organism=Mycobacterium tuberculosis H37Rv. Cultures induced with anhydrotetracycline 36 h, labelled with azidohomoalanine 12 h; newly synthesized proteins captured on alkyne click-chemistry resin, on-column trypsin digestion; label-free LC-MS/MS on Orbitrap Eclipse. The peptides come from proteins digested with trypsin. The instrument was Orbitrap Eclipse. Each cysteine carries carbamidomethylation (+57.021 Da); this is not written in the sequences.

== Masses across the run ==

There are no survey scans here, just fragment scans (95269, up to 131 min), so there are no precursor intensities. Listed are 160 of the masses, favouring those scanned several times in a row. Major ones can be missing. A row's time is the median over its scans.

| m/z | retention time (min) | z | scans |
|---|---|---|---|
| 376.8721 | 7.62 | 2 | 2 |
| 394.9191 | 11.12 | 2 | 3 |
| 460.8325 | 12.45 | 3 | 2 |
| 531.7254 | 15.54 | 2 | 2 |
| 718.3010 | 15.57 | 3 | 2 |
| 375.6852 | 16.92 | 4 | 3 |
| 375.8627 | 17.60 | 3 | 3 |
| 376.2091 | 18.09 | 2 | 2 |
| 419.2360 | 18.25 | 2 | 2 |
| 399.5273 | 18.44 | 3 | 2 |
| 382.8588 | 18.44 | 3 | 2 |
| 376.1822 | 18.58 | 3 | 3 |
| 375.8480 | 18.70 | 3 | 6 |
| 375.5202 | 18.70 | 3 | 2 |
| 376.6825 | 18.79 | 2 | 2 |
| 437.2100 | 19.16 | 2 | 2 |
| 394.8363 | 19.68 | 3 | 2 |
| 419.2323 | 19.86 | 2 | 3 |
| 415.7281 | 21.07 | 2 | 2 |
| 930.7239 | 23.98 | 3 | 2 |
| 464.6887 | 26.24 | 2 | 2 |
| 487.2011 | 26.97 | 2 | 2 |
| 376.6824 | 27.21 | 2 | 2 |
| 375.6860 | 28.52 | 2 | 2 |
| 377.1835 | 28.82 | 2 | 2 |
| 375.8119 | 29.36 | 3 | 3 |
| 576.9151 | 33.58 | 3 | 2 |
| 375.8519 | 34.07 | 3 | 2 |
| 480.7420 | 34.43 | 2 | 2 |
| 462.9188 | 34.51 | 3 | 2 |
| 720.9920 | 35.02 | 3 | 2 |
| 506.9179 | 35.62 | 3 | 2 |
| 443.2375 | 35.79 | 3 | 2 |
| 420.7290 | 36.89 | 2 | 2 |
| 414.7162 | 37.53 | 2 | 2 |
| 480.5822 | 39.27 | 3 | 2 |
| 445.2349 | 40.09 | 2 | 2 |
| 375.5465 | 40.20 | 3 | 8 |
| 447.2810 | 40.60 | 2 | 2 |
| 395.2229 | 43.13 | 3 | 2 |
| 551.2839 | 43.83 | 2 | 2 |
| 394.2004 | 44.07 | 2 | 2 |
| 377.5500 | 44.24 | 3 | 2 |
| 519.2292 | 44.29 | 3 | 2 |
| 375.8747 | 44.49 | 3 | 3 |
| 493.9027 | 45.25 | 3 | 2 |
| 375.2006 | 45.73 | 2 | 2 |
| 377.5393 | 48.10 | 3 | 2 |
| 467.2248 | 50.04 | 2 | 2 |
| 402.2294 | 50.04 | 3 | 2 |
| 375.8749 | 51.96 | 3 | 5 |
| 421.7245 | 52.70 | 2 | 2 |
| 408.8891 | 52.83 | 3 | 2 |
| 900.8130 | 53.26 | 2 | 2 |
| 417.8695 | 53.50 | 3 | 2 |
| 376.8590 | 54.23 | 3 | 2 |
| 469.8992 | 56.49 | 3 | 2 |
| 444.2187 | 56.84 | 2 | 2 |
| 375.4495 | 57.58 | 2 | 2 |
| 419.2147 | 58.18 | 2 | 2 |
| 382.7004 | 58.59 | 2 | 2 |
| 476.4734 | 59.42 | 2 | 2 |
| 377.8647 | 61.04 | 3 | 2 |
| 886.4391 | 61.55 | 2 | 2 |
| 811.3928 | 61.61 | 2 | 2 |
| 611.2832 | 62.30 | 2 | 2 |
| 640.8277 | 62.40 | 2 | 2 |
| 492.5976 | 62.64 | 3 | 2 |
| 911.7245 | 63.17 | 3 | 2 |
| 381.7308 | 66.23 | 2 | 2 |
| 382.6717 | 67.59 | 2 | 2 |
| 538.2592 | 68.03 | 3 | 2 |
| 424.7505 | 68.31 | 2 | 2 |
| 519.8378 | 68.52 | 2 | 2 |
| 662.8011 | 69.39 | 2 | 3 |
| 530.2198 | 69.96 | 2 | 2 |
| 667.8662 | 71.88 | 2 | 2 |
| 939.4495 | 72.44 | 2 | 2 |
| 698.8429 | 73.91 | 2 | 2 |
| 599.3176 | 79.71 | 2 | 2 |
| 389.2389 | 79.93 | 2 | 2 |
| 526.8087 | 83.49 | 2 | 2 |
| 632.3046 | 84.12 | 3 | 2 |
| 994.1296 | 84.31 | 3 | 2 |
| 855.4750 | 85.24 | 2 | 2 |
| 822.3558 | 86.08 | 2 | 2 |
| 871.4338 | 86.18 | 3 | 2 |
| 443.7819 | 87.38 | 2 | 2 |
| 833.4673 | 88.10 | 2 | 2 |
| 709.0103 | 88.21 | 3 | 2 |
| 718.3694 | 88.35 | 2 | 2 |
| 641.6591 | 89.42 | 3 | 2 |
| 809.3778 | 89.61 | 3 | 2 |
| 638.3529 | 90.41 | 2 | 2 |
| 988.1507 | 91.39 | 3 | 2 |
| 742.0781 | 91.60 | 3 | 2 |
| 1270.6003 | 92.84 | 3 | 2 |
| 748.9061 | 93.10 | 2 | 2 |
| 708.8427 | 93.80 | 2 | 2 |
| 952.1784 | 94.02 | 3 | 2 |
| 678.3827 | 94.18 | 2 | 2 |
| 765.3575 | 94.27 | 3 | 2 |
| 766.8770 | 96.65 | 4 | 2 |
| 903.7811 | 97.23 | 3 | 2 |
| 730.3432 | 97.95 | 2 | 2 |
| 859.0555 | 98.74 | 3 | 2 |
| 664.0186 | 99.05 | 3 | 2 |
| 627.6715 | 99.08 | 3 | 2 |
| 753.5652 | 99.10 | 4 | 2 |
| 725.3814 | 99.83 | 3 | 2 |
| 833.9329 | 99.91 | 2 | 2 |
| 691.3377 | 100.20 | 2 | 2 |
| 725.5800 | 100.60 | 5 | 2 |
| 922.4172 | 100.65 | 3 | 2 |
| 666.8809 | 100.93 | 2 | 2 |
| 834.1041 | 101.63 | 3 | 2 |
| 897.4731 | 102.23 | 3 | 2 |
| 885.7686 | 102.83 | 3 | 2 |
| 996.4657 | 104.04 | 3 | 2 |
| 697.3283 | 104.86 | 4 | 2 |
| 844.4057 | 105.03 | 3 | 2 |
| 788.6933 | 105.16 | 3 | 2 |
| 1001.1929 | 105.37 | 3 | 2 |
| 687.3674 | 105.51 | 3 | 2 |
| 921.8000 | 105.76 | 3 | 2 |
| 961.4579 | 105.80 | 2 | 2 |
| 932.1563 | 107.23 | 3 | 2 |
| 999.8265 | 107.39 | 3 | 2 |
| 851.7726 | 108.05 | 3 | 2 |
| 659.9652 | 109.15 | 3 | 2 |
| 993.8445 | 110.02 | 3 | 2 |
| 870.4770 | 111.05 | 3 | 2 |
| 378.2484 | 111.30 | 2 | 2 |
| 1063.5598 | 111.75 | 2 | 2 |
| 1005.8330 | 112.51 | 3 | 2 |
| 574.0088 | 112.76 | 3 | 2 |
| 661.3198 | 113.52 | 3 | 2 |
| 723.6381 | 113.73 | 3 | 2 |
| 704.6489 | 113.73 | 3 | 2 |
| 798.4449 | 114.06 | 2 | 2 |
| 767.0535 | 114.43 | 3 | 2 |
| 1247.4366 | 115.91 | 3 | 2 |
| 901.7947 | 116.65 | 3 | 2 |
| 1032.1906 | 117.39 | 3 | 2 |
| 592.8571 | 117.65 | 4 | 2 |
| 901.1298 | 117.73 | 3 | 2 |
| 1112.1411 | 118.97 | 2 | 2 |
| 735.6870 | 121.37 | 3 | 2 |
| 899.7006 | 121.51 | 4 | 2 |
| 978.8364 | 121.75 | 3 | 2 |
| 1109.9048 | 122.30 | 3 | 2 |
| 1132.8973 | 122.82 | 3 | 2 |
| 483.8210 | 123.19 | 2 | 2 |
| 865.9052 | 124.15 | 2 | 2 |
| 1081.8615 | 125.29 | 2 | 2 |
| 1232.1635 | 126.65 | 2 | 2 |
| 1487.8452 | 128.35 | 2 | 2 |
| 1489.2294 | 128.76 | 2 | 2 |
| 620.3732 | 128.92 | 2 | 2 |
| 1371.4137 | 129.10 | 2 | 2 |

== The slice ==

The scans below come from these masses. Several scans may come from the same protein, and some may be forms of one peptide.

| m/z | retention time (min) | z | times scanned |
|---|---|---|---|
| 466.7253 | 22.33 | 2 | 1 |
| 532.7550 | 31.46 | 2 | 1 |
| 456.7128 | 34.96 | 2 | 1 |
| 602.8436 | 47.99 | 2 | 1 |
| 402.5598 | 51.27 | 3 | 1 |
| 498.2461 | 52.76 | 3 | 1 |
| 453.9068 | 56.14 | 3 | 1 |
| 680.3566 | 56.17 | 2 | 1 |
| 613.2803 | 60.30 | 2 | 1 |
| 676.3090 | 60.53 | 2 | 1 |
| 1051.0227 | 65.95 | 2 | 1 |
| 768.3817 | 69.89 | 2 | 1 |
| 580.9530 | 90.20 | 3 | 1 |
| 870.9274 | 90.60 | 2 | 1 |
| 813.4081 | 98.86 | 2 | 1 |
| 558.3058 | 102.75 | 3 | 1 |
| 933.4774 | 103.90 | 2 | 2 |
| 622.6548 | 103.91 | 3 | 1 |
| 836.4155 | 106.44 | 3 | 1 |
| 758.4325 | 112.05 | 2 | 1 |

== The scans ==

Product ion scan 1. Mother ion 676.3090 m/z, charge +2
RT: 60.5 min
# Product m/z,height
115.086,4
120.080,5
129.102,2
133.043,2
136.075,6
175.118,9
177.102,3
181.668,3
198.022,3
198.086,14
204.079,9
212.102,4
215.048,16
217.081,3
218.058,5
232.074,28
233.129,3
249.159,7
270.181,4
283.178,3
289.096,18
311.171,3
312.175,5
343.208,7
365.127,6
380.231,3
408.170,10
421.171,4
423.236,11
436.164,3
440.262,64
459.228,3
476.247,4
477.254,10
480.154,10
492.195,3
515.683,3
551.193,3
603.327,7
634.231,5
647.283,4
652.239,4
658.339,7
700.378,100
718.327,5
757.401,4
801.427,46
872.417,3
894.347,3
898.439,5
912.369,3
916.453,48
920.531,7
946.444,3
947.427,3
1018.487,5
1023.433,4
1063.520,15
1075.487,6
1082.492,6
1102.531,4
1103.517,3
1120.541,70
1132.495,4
Proposed peptide: ACGFDTPYPPAR
ID confidence: 99%
Interpreted peaks: [(175.118, "y1"), (343.208, "y3"), (440.262, "y4"), (603.327, "y5"), (700.378, "y6"), (801.427, "y7"), (916.453, "y8"), (1063.520, "y9"), (1120.541, "y10"), (232.074, "b2"), (289.096, "b3"), (436.164, "b4"), (551.193, "b5"), (652.239, "b6"), (423.236, "y4-NH3"), (898.439, "y8-H2O"), (1102.531, "y10-H2O"), (1103.517, "y10-NH3"), (634.231, "b6-H2O"), (894.347, "b8-H2O"), (204.079, "a2"), (408.170, "a4"), (217.081, "int. DT"), (218.058, "int. CG"), (365.127, "int. CGF"), (421.171, "int. GFDT"), (480.154, "int. CGFD"), (120.080, "immonium F"), (133.043, "immonium C(cam)"), (136.075, "immonium Y")]

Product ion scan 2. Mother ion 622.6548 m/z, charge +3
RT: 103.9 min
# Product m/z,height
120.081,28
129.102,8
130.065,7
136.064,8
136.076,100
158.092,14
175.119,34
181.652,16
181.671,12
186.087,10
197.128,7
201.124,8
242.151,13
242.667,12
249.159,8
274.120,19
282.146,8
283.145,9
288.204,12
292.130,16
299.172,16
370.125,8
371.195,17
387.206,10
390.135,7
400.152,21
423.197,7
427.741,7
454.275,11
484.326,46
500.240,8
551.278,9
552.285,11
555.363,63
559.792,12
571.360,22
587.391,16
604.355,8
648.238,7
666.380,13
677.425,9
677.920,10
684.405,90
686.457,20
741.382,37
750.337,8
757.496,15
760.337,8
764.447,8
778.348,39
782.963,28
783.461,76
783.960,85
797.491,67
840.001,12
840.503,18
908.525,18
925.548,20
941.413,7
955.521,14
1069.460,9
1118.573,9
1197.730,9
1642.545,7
Proposed peptide: IQEEMFYQLEAPVLR
ID confidence: 99%
Interpreted peaks: [(175.119, "y1"), (288.204, "y2"), (484.326, "y4"), (242.667, "y4++"), (555.363, "y5"), (684.405, "y6"), (797.491, "y7"), (925.548, "y8"), (242.151, "b2"), (371.195, "b3"), (500.240, "b4"), (778.348, "b6"), (941.413, "b7"), (1069.460, "b8"), (158.092, "y1-NH3"), (908.525, "y8-NH3"), (454.275, "y8-H2O++"), (760.337, "b6-H2O"), (197.128, "int. PV"), (292.130, "int. YQ"), (390.135, "int. EEM"), (552.285, "int. FYQL"), (120.081, "immonium F"), (136.076, "immonium Y")]

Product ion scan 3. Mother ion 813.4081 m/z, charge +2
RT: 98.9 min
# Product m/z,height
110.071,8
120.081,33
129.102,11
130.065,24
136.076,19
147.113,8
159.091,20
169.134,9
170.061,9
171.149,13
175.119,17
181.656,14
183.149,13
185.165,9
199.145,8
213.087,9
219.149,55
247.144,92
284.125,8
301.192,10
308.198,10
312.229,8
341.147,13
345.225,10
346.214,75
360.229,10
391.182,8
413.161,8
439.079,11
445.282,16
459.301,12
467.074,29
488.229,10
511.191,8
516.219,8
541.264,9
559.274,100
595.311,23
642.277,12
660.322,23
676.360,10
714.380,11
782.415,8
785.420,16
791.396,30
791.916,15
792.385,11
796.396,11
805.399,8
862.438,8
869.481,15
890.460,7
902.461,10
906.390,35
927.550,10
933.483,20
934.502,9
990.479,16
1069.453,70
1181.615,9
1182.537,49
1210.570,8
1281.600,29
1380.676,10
Proposed peptide: not identified
Seems to contain ions of: VFVVLYDMTPADEK/2 at m/z 813.91, with y1 147.113, b2 247.144, b3 346.214, y3 391.182, b4 445.282, y5 559.274, y6 660.322, y8 906.390, y9 1069.453, y10 1182.537, y11 1281.600, y12 1380.676

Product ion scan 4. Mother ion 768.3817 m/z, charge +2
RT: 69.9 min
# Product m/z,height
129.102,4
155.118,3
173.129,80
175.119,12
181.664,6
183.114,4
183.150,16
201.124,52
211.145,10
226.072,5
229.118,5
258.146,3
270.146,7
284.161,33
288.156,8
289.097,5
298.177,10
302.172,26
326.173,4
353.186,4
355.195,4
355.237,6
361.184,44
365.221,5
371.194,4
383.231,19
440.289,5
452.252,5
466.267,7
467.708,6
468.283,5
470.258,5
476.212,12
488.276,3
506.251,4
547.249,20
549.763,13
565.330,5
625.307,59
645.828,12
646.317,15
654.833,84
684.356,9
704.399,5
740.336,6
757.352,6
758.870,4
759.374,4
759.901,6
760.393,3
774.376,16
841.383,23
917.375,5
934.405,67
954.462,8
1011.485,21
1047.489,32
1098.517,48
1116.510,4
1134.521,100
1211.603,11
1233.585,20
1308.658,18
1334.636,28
Proposed peptide: no peptide assigned
Seems to contain ions of: TVTVSICQVADGER/2 at m/z 767.88, with y1 175.119, b2 201.124, b3 302.172, y3 361.184, y4 476.212, y5 547.249, y6 646.317, y7 774.376, y8 934.405, y9 1047.489, y10 1134.521, y11 1233.585, y12 1334.636

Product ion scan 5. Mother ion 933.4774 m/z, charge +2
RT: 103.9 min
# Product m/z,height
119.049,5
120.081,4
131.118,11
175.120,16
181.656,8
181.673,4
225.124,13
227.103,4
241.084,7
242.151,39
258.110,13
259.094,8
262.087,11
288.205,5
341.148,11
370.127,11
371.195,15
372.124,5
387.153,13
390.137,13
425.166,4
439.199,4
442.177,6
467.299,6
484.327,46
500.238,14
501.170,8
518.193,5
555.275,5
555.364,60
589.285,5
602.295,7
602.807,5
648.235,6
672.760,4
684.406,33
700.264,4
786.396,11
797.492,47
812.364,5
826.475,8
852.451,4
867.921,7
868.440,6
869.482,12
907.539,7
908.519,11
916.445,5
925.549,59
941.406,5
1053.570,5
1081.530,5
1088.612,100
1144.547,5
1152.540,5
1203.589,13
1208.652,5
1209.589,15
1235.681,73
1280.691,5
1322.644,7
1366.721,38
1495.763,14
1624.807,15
The same neutral mass as scan 2, at another charge and at about the same time. Shared peaks include scan 2's b7, y1, y2, y4, y5, y6, y7 and y8.
Proposed peptide: IQEEMFYQLEAPVLR
ID confidence: 99%
Interpreted peaks: [(175.120, "y1"), (288.205, "y2"), (484.327, "y4"), (555.364, "y5"), (684.406, "y6"), (797.492, "y7"), (925.549, "y8"), (1088.612, "y9"), (1235.681, "y10"), (1366.721, "y11"), (1495.763, "y12"), (1624.807, "y13"), (242.151, "b2"), (371.195, "b3"), (500.238, "b4"), (941.406, "b7"), (467.299, "y4-NH3"), (907.539, "y8-H2O"), (908.519, "y8-NH3"), (225.124, "b2-NH3"), (241.084, "int. EE-H2O"), (258.110, "int. QE"), (259.094, "int. EE"), (372.124, "int. EEM-H2O"), (387.153, "int. QEE"), (390.137, "int. EEM"), (439.199, "int. FYQ"), (518.193, "int. QEEM"), (120.081, "immonium F")]

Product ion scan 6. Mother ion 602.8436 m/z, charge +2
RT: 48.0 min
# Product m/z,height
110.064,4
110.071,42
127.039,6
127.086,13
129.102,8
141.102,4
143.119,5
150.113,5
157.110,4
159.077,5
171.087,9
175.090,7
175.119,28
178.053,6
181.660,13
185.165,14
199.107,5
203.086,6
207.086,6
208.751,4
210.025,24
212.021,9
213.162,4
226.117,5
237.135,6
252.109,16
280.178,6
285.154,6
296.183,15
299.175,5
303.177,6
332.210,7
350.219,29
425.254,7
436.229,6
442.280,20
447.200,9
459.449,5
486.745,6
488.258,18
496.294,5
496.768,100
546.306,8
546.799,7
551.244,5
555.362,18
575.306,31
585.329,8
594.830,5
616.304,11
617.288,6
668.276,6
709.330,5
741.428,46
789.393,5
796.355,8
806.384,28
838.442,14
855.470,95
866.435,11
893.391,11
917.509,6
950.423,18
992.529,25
Proposed peptide: LVHNGELPAVR
ID confidence: 99%
Interpreted peaks: [(175.119, "y1"), (442.280, "y4"), (555.362, "y5"), (741.428, "y7"), (855.470, "y8"), (992.529, "y9"), (496.768, "y9++"), (546.306, "y10++"), (213.162, "b2"), (350.219, "b3"), (157.110, "y1-H2O"), (425.254, "y4-NH3"), (838.442, "y8-NH3"), (488.258, "y9-NH3++"), (332.210, "b3-H2O"), (185.165, "a2"), (237.135, "int. VH"), (252.109, "int. HN"), (110.071, "immonium H")]

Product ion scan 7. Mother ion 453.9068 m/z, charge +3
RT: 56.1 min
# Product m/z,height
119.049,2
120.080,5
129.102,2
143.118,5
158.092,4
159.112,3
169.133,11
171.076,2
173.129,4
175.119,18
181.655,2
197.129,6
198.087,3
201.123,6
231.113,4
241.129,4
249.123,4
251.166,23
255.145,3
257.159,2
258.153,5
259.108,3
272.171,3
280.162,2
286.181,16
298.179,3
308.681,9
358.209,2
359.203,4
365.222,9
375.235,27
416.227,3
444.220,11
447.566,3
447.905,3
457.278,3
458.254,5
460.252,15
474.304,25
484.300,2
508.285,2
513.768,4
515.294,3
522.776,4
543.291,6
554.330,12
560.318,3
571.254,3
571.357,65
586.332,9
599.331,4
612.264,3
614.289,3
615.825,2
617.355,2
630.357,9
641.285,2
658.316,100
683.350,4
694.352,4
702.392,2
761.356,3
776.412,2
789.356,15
Proposed peptide: TRGEVDMPVTVR
ID confidence: 99%
Interpreted peaks: [(175.119, "y1"), (375.235, "y3"), (474.304, "y4"), (571.357, "y5"), (286.181, "y5++"), (702.392, "y6"), (258.153, "b2"), (158.092, "b3++"), (444.220, "b4"), (543.291, "b5"), (658.316, "b6"), (789.356, "b7"), (257.159, "y2-NH3"), (358.209, "y3-NH3"), (457.278, "y4-NH3"), (554.330, "y5-NH3"), (241.129, "b2-NH3"), (641.285, "b6-NH3"), (416.227, "a4"), (515.294, "a5"), (761.356, "a7"), (447.905, "precursor-H2O+++"), (169.133, "int. PV-CO"), (173.129, "int. VT-CO"), (197.129, "int. PV"), (201.123, "int. VT"), (298.179, "int. PVT")]

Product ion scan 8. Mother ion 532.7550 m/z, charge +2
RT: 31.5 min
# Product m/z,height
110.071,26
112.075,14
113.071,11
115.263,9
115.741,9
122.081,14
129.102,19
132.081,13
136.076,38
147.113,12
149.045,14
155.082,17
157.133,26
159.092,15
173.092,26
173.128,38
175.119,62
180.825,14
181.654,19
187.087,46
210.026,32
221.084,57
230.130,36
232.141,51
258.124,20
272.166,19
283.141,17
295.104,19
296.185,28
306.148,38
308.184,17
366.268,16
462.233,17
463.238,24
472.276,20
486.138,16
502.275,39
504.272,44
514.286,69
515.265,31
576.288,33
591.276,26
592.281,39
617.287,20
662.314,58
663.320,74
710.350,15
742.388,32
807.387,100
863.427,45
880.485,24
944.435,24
Proposed peptide: AWGSSPTSSGK
ID confidence: 65%
Interpreted peaks: [(147.113, "y1"), (576.288, "y6"), (663.320, "y7"), (807.387, "y9"), (258.124, "b2"), (129.102, "y1-H2O"), (230.130, "a2"), (159.092, "immonium W")]

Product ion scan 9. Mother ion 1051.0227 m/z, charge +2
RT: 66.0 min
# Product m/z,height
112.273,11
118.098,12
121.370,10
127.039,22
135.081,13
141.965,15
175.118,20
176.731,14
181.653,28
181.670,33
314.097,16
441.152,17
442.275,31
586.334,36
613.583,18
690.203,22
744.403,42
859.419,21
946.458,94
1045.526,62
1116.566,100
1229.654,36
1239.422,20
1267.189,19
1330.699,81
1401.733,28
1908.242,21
Proposed peptide: IESDGPTATIAVSDGSSAPAVR
ID confidence: 90%
Interpreted peaks: [(175.118, "y1"), (442.275, "y4"), (744.403, "y8"), (859.419, "y9"), (946.458, "y10"), (1045.526, "y11"), (1116.566, "y12"), (1229.654, "y13"), (1330.699, "y14"), (1401.733, "y15")]

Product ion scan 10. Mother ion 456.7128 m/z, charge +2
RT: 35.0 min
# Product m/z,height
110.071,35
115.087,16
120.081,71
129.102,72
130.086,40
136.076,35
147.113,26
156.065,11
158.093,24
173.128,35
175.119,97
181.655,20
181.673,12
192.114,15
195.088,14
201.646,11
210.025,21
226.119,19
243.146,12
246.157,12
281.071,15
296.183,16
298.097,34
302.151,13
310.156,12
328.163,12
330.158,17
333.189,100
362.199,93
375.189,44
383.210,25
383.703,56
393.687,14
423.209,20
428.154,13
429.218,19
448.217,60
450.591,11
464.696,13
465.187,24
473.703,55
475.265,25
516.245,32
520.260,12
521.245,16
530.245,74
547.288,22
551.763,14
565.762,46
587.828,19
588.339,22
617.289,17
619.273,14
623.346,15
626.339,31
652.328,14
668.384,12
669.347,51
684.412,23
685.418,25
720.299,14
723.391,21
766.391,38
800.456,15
Proposed peptide: not identified

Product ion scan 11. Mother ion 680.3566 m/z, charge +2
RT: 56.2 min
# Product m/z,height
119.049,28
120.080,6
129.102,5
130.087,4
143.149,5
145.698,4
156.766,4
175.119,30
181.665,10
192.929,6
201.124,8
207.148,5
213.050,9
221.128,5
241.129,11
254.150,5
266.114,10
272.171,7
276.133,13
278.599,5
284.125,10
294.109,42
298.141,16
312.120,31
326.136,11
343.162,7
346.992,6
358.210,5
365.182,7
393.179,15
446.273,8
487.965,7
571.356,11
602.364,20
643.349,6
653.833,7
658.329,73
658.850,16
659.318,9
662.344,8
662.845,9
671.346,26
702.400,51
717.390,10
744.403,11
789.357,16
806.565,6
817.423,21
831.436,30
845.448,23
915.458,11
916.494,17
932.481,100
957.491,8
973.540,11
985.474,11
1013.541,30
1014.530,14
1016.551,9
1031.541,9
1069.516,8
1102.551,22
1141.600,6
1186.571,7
Same neutral mass as scan 7, in a different charge state and at about the same time. Recurring here: that scan's b7, y1, y5 and y6.
Proposed peptide: TRGEVDMPVTVR
ID confidence: 99%
Interpreted peaks: [(175.119, "y1"), (571.356, "y5"), (702.400, "y6"), (817.423, "y7"), (916.494, "y8"), (1102.551, "y10"), (789.357, "b7"), (985.474, "b9"), (358.210, "y3-NH3"), (241.129, "b2-NH3"), (671.346, "precursor-H2O++")]

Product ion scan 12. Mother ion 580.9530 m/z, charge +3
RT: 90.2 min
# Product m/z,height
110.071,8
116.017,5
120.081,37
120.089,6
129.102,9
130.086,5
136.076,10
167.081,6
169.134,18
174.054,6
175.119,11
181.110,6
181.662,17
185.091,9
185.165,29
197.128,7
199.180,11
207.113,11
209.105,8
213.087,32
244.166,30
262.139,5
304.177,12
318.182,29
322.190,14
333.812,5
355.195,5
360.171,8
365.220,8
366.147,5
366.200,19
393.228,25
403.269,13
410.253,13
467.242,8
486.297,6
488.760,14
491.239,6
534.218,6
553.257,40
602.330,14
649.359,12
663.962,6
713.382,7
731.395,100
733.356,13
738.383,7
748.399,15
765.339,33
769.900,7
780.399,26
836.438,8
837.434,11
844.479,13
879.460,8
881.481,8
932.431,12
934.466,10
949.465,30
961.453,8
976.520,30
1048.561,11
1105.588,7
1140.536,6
Proposed peptide: HAIACPDPVMYLEPK
ID confidence: 99%
Interpreted peaks: [(244.166, "y2"), (486.297, "y4"), (649.359, "y5"), (780.399, "y6"), (879.460, "y7"), (976.520, "y8"), (488.760, "y8++"), (209.105, "b2"), (322.190, "b3"), (393.228, "b4"), (553.257, "b5"), (765.339, "b7"), (961.453, "b9"), (129.102, "y1-H2O"), (130.086, "y1-NH3"), (355.195, "y3-H2O"), (304.177, "b3-H2O"), (181.110, "a2"), (110.071, "immonium H"), (136.076, "immonium Y")]

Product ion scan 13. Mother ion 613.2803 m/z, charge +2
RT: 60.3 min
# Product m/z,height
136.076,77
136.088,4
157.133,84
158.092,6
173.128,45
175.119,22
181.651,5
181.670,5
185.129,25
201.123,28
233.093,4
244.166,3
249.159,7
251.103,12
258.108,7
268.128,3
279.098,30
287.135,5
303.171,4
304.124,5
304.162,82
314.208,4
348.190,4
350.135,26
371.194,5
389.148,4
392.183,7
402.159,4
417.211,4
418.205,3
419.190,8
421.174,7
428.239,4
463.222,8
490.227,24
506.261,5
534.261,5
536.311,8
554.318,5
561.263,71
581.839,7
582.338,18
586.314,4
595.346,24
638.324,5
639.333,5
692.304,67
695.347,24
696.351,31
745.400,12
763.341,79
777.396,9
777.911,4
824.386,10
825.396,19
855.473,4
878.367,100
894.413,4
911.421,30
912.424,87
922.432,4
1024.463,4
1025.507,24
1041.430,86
Proposed peptide: ALYDAMAADER
ID confidence: 99%
Interpreted peaks: [(175.119, "y1"), (304.162, "y2"), (419.190, "y3"), (490.227, "y4"), (561.263, "y5"), (692.304, "y6"), (763.341, "y7"), (878.367, "y8"), (1041.430, "y9"), (185.129, "b2"), (348.190, "b3"), (463.222, "b4"), (534.261, "b5"), (158.092, "y1-NH3"), (287.135, "y2-NH3"), (402.159, "y3-NH3"), (157.133, "a2"), (506.261, "a5"), (251.103, "int. YD-CO"), (258.108, "int. AAD"), (279.098, "int. YD"), (350.135, "int. YDA"), (389.148, "int. DAMA"), (392.183, "int. LYD"), (136.076, "immonium Y")]
Looks chimeric with: SLISEGGGVYSR/2 at m/z 612.81, with b2 201.123, b3 314.208, y6 638.324, y7 695.347, y8 824.386, y9 911.421

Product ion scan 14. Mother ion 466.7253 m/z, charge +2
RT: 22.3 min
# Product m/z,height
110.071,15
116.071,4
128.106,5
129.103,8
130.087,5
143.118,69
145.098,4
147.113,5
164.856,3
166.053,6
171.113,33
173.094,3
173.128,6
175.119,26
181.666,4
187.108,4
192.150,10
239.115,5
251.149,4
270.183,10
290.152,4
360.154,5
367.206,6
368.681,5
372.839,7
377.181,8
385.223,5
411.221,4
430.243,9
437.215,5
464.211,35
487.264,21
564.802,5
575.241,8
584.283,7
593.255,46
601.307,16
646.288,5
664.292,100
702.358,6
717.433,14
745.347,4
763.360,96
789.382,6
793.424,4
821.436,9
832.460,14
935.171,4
Proposed peptide: [Acetyl]-TSTNGPSAR
ID confidence: 90%
Interpreted peaks: [(175.119, "y1"), (430.243, "y4"), (487.264, "y5"), (601.307, "y6"), (702.358, "y7"), (789.382, "y8"), (584.283, "y6-NH3"), (116.071, "a1")]

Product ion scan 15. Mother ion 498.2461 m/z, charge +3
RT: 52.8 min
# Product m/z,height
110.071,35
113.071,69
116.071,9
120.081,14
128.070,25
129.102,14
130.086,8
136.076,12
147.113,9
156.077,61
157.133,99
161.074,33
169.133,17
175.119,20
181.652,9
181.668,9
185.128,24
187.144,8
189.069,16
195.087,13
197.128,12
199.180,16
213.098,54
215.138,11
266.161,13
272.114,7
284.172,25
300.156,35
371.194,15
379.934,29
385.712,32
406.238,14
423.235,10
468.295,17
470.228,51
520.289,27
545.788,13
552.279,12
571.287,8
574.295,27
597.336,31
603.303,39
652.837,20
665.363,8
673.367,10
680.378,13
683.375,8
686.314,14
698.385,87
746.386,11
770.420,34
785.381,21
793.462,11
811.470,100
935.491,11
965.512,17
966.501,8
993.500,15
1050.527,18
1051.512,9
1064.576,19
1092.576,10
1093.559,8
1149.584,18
Proposed peptide: GMVDTSRPEPPIGH
ID confidence: 99%
Interpreted peaks: [(156.077, "y1"), (213.098, "y2"), (423.235, "y4"), (520.289, "y5"), (746.386, "y7"), (545.788, "y10++"), (603.303, "y11++"), (652.837, "y12++"), (189.069, "b2"), (195.087, "y2-H2O"), (161.074, "a2"), (110.071, "immonium H")]

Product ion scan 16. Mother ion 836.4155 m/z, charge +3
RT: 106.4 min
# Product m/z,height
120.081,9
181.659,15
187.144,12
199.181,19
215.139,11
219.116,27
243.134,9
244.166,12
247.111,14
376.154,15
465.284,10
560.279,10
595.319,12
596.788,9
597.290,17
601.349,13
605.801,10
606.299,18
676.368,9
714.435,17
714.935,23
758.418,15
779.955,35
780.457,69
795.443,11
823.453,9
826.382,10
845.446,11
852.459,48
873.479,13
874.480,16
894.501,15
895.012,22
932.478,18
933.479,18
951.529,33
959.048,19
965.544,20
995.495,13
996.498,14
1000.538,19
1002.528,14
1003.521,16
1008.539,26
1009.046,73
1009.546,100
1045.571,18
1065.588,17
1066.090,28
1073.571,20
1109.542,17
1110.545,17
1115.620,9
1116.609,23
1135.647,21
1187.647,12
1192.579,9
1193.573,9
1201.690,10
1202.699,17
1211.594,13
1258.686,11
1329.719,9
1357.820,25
Proposed peptide: no peptide assigned

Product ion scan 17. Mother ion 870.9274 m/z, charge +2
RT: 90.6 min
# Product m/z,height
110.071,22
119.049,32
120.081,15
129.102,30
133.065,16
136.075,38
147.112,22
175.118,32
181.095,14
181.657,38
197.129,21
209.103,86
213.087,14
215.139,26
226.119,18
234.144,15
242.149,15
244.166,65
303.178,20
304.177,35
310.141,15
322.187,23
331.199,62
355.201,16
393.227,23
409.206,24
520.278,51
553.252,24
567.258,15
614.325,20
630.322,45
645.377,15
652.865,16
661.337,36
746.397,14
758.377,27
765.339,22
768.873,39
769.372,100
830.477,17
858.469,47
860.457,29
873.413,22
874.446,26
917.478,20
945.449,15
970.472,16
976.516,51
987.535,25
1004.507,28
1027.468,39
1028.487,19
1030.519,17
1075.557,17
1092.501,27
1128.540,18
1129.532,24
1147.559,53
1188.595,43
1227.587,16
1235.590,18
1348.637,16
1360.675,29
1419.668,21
Same neutral mass as scan 12, at another charge and at about the same time. Shared peaks include that scan's b2, b3, b4, b5, b7, y2 and y8.
Proposed peptide: HAIACPDPVMYLEPK
ID confidence: 99%
Interpreted peaks: [(147.112, "y1"), (244.166, "y2"), (976.516, "y8"), (1188.595, "y10"), (1348.637, "y11"), (1419.668, "y12"), (209.103, "b2"), (322.187, "b3"), (393.227, "b4"), (553.252, "b5"), (765.339, "b7"), (1092.501, "b10"), (129.102, "y1-H2O"), (355.201, "y3-H2O"), (758.377, "y13-NH3++"), (304.177, "b3-H2O"), (310.141, "int. PDP"), (409.206, "int. PDPV"), (110.071, "immonium H"), (136.075, "immonium Y")]

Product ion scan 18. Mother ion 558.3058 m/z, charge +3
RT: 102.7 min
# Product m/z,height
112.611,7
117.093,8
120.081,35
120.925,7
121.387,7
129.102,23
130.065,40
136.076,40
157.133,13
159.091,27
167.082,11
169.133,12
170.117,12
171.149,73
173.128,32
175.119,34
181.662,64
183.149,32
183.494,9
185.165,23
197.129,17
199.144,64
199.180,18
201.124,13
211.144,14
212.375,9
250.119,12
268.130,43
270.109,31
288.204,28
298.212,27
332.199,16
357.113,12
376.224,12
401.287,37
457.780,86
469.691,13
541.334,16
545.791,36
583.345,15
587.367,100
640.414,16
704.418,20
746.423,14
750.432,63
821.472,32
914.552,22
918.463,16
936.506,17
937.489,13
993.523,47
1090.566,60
Proposed peptide: VVVPSTPGDAYWLLR
ID confidence: 99%
Interpreted peaks: [(175.119, "y1"), (288.204, "y2"), (401.287, "y3"), (587.367, "y4"), (750.432, "y5"), (821.472, "y6"), (936.506, "y7"), (993.523, "y8"), (1090.566, "y9"), (545.791, "y9++"), (199.144, "b2"), (298.212, "b3"), (583.345, "b6"), (171.149, "a2"), (169.133, "int. VP-CO"), (197.129, "int. VP"), (270.109, "int. PGD"), (136.076, "immonium Y"), (159.091, "immonium W")]

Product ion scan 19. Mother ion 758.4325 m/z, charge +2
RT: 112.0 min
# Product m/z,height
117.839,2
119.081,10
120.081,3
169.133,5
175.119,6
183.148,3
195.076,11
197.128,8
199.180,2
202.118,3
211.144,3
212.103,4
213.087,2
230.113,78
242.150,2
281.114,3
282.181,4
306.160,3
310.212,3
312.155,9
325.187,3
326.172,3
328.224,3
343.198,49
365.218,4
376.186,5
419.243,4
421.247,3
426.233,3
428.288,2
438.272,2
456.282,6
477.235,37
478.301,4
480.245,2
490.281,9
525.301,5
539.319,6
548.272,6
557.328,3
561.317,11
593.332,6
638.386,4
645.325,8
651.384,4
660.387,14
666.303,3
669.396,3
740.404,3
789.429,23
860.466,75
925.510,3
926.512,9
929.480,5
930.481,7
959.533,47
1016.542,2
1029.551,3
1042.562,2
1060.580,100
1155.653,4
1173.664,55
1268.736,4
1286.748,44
Proposed peptide: TQLLTVAEVAALMR
ID confidence: 99%
Interpreted peaks: [(175.119, "y1"), (306.160, "y2"), (419.243, "y3"), (490.281, "y4"), (561.317, "y5"), (660.387, "y6"), (789.429, "y7"), (860.466, "y8"), (959.533, "y9"), (1060.580, "y10"), (1173.664, "y11"), (1286.748, "y12"), (230.113, "b2"), (343.198, "b3"), (456.282, "b4"), (557.328, "b5"), (1042.562, "y10-H2O"), (1155.653, "y11-H2O"), (1268.736, "y12-H2O"), (212.103, "b2-H2O"), (213.087, "b2-NH3"), (325.187, "b3-H2O"), (326.172, "b3-NH3"), (438.272, "b4-H2O"), (539.319, "b5-H2O"), (638.386, "b6-H2O"), (202.118, "a2"), (428.288, "a4"), (242.150, "int. QL"), (310.212, "int. LLT-H2O"), (328.224, "int. LLT")]

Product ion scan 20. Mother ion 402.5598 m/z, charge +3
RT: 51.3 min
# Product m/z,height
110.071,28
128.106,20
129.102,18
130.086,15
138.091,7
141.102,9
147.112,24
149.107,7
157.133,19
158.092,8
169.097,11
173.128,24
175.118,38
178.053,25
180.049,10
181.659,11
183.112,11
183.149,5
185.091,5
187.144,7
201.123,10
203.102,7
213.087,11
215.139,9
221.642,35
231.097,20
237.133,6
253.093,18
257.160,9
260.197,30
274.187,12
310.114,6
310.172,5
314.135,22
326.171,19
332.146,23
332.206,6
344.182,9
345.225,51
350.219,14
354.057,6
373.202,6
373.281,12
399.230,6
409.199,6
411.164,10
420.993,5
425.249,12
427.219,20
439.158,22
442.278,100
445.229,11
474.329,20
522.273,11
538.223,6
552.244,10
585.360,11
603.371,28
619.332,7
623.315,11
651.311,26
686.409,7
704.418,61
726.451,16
Compared with scan 6, this peptide measures about 0.98 Da heavier. Recurring here: that scan's b3, y1 and y4.
Proposed peptide: LVHN[Deamidated]GELPAVR
ID confidence: 95%
Interpreted peaks: [(175.118, "y1"), (274.187, "y2"), (345.225, "y3"), (442.278, "y4"), (221.642, "y4++"), (350.219, "b3"), (651.311, "b6"), (158.092, "y1-NH3"), (257.160, "y2-NH3"), (425.249, "y4-NH3"), (332.206, "b3-H2O"), (623.315, "a6"), (310.114, "int. HN[Deamidated]G"), (439.158, "int. HN[Deamidated]GE"), (110.071, "immonium H")]

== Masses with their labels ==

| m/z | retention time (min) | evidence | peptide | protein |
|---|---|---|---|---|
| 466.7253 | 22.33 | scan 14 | [Acetyl]-TSTNGPSAR | Rv0500A |
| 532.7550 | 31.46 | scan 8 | AWGSSPTSSGK (uncertain) | STAS domain-containing protein (P71568), if the peptide is right |
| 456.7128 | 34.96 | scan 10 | no label | - |
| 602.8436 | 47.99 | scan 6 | LVHNGELPAVR | Rv0500A |
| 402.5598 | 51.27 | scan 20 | LVHN[Deamidated]GELPAVR | Rv0500A |
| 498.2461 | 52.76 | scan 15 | GMVDTSRPEPPIGH | bkdB |
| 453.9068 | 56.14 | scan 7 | TRGEVDMPVTVR | bkdB |
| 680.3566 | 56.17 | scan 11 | TRGEVDMPVTVR | bkdB |
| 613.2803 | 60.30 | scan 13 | ALYDAMAADER | bkdB |
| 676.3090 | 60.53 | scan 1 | ACGFDTPYPPAR | bkdB |
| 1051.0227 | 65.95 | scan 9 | IESDGPTATIAVSDGSSAPAVR | STAS domain-containing protein (P71568) |
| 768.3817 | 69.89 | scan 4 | no label | - |
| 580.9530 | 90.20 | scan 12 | HAIACPDPVMYLEPK | bkdB |
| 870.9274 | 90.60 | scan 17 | HAIACPDPVMYLEPK | bkdB |
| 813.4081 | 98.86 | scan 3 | no label | - |
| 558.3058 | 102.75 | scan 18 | VVVPSTPGDAYWLLR | bkdB |
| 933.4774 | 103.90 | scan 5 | IQEEMFYQLEAPVLR | bkdB |
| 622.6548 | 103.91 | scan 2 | IQEEMFYQLEAPVLR | bkdB |
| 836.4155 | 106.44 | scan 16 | no label | - |
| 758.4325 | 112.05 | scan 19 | TQLLTVAEVAALMR | Rv0500A |

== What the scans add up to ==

- Scans 1, 2, 5, 7, 11, 12, 13, 15, 17 and 18: 7 peptides of 3-methyl-2-oxobutanoate dehydrogenase subunit beta (bkdB, P9WIS1). These scans cover residues 35-45, 127-138, 167-196, 203-216 and 299-325 of its 348 residues.
- Scans 6, 14, 19 and 20: 3 peptides of Putative DNA-binding protein Rv0500A (Rv0500A, P9WKT7). These scans cover residues 2-10, 22-35 and 44-54 of its 78 residues.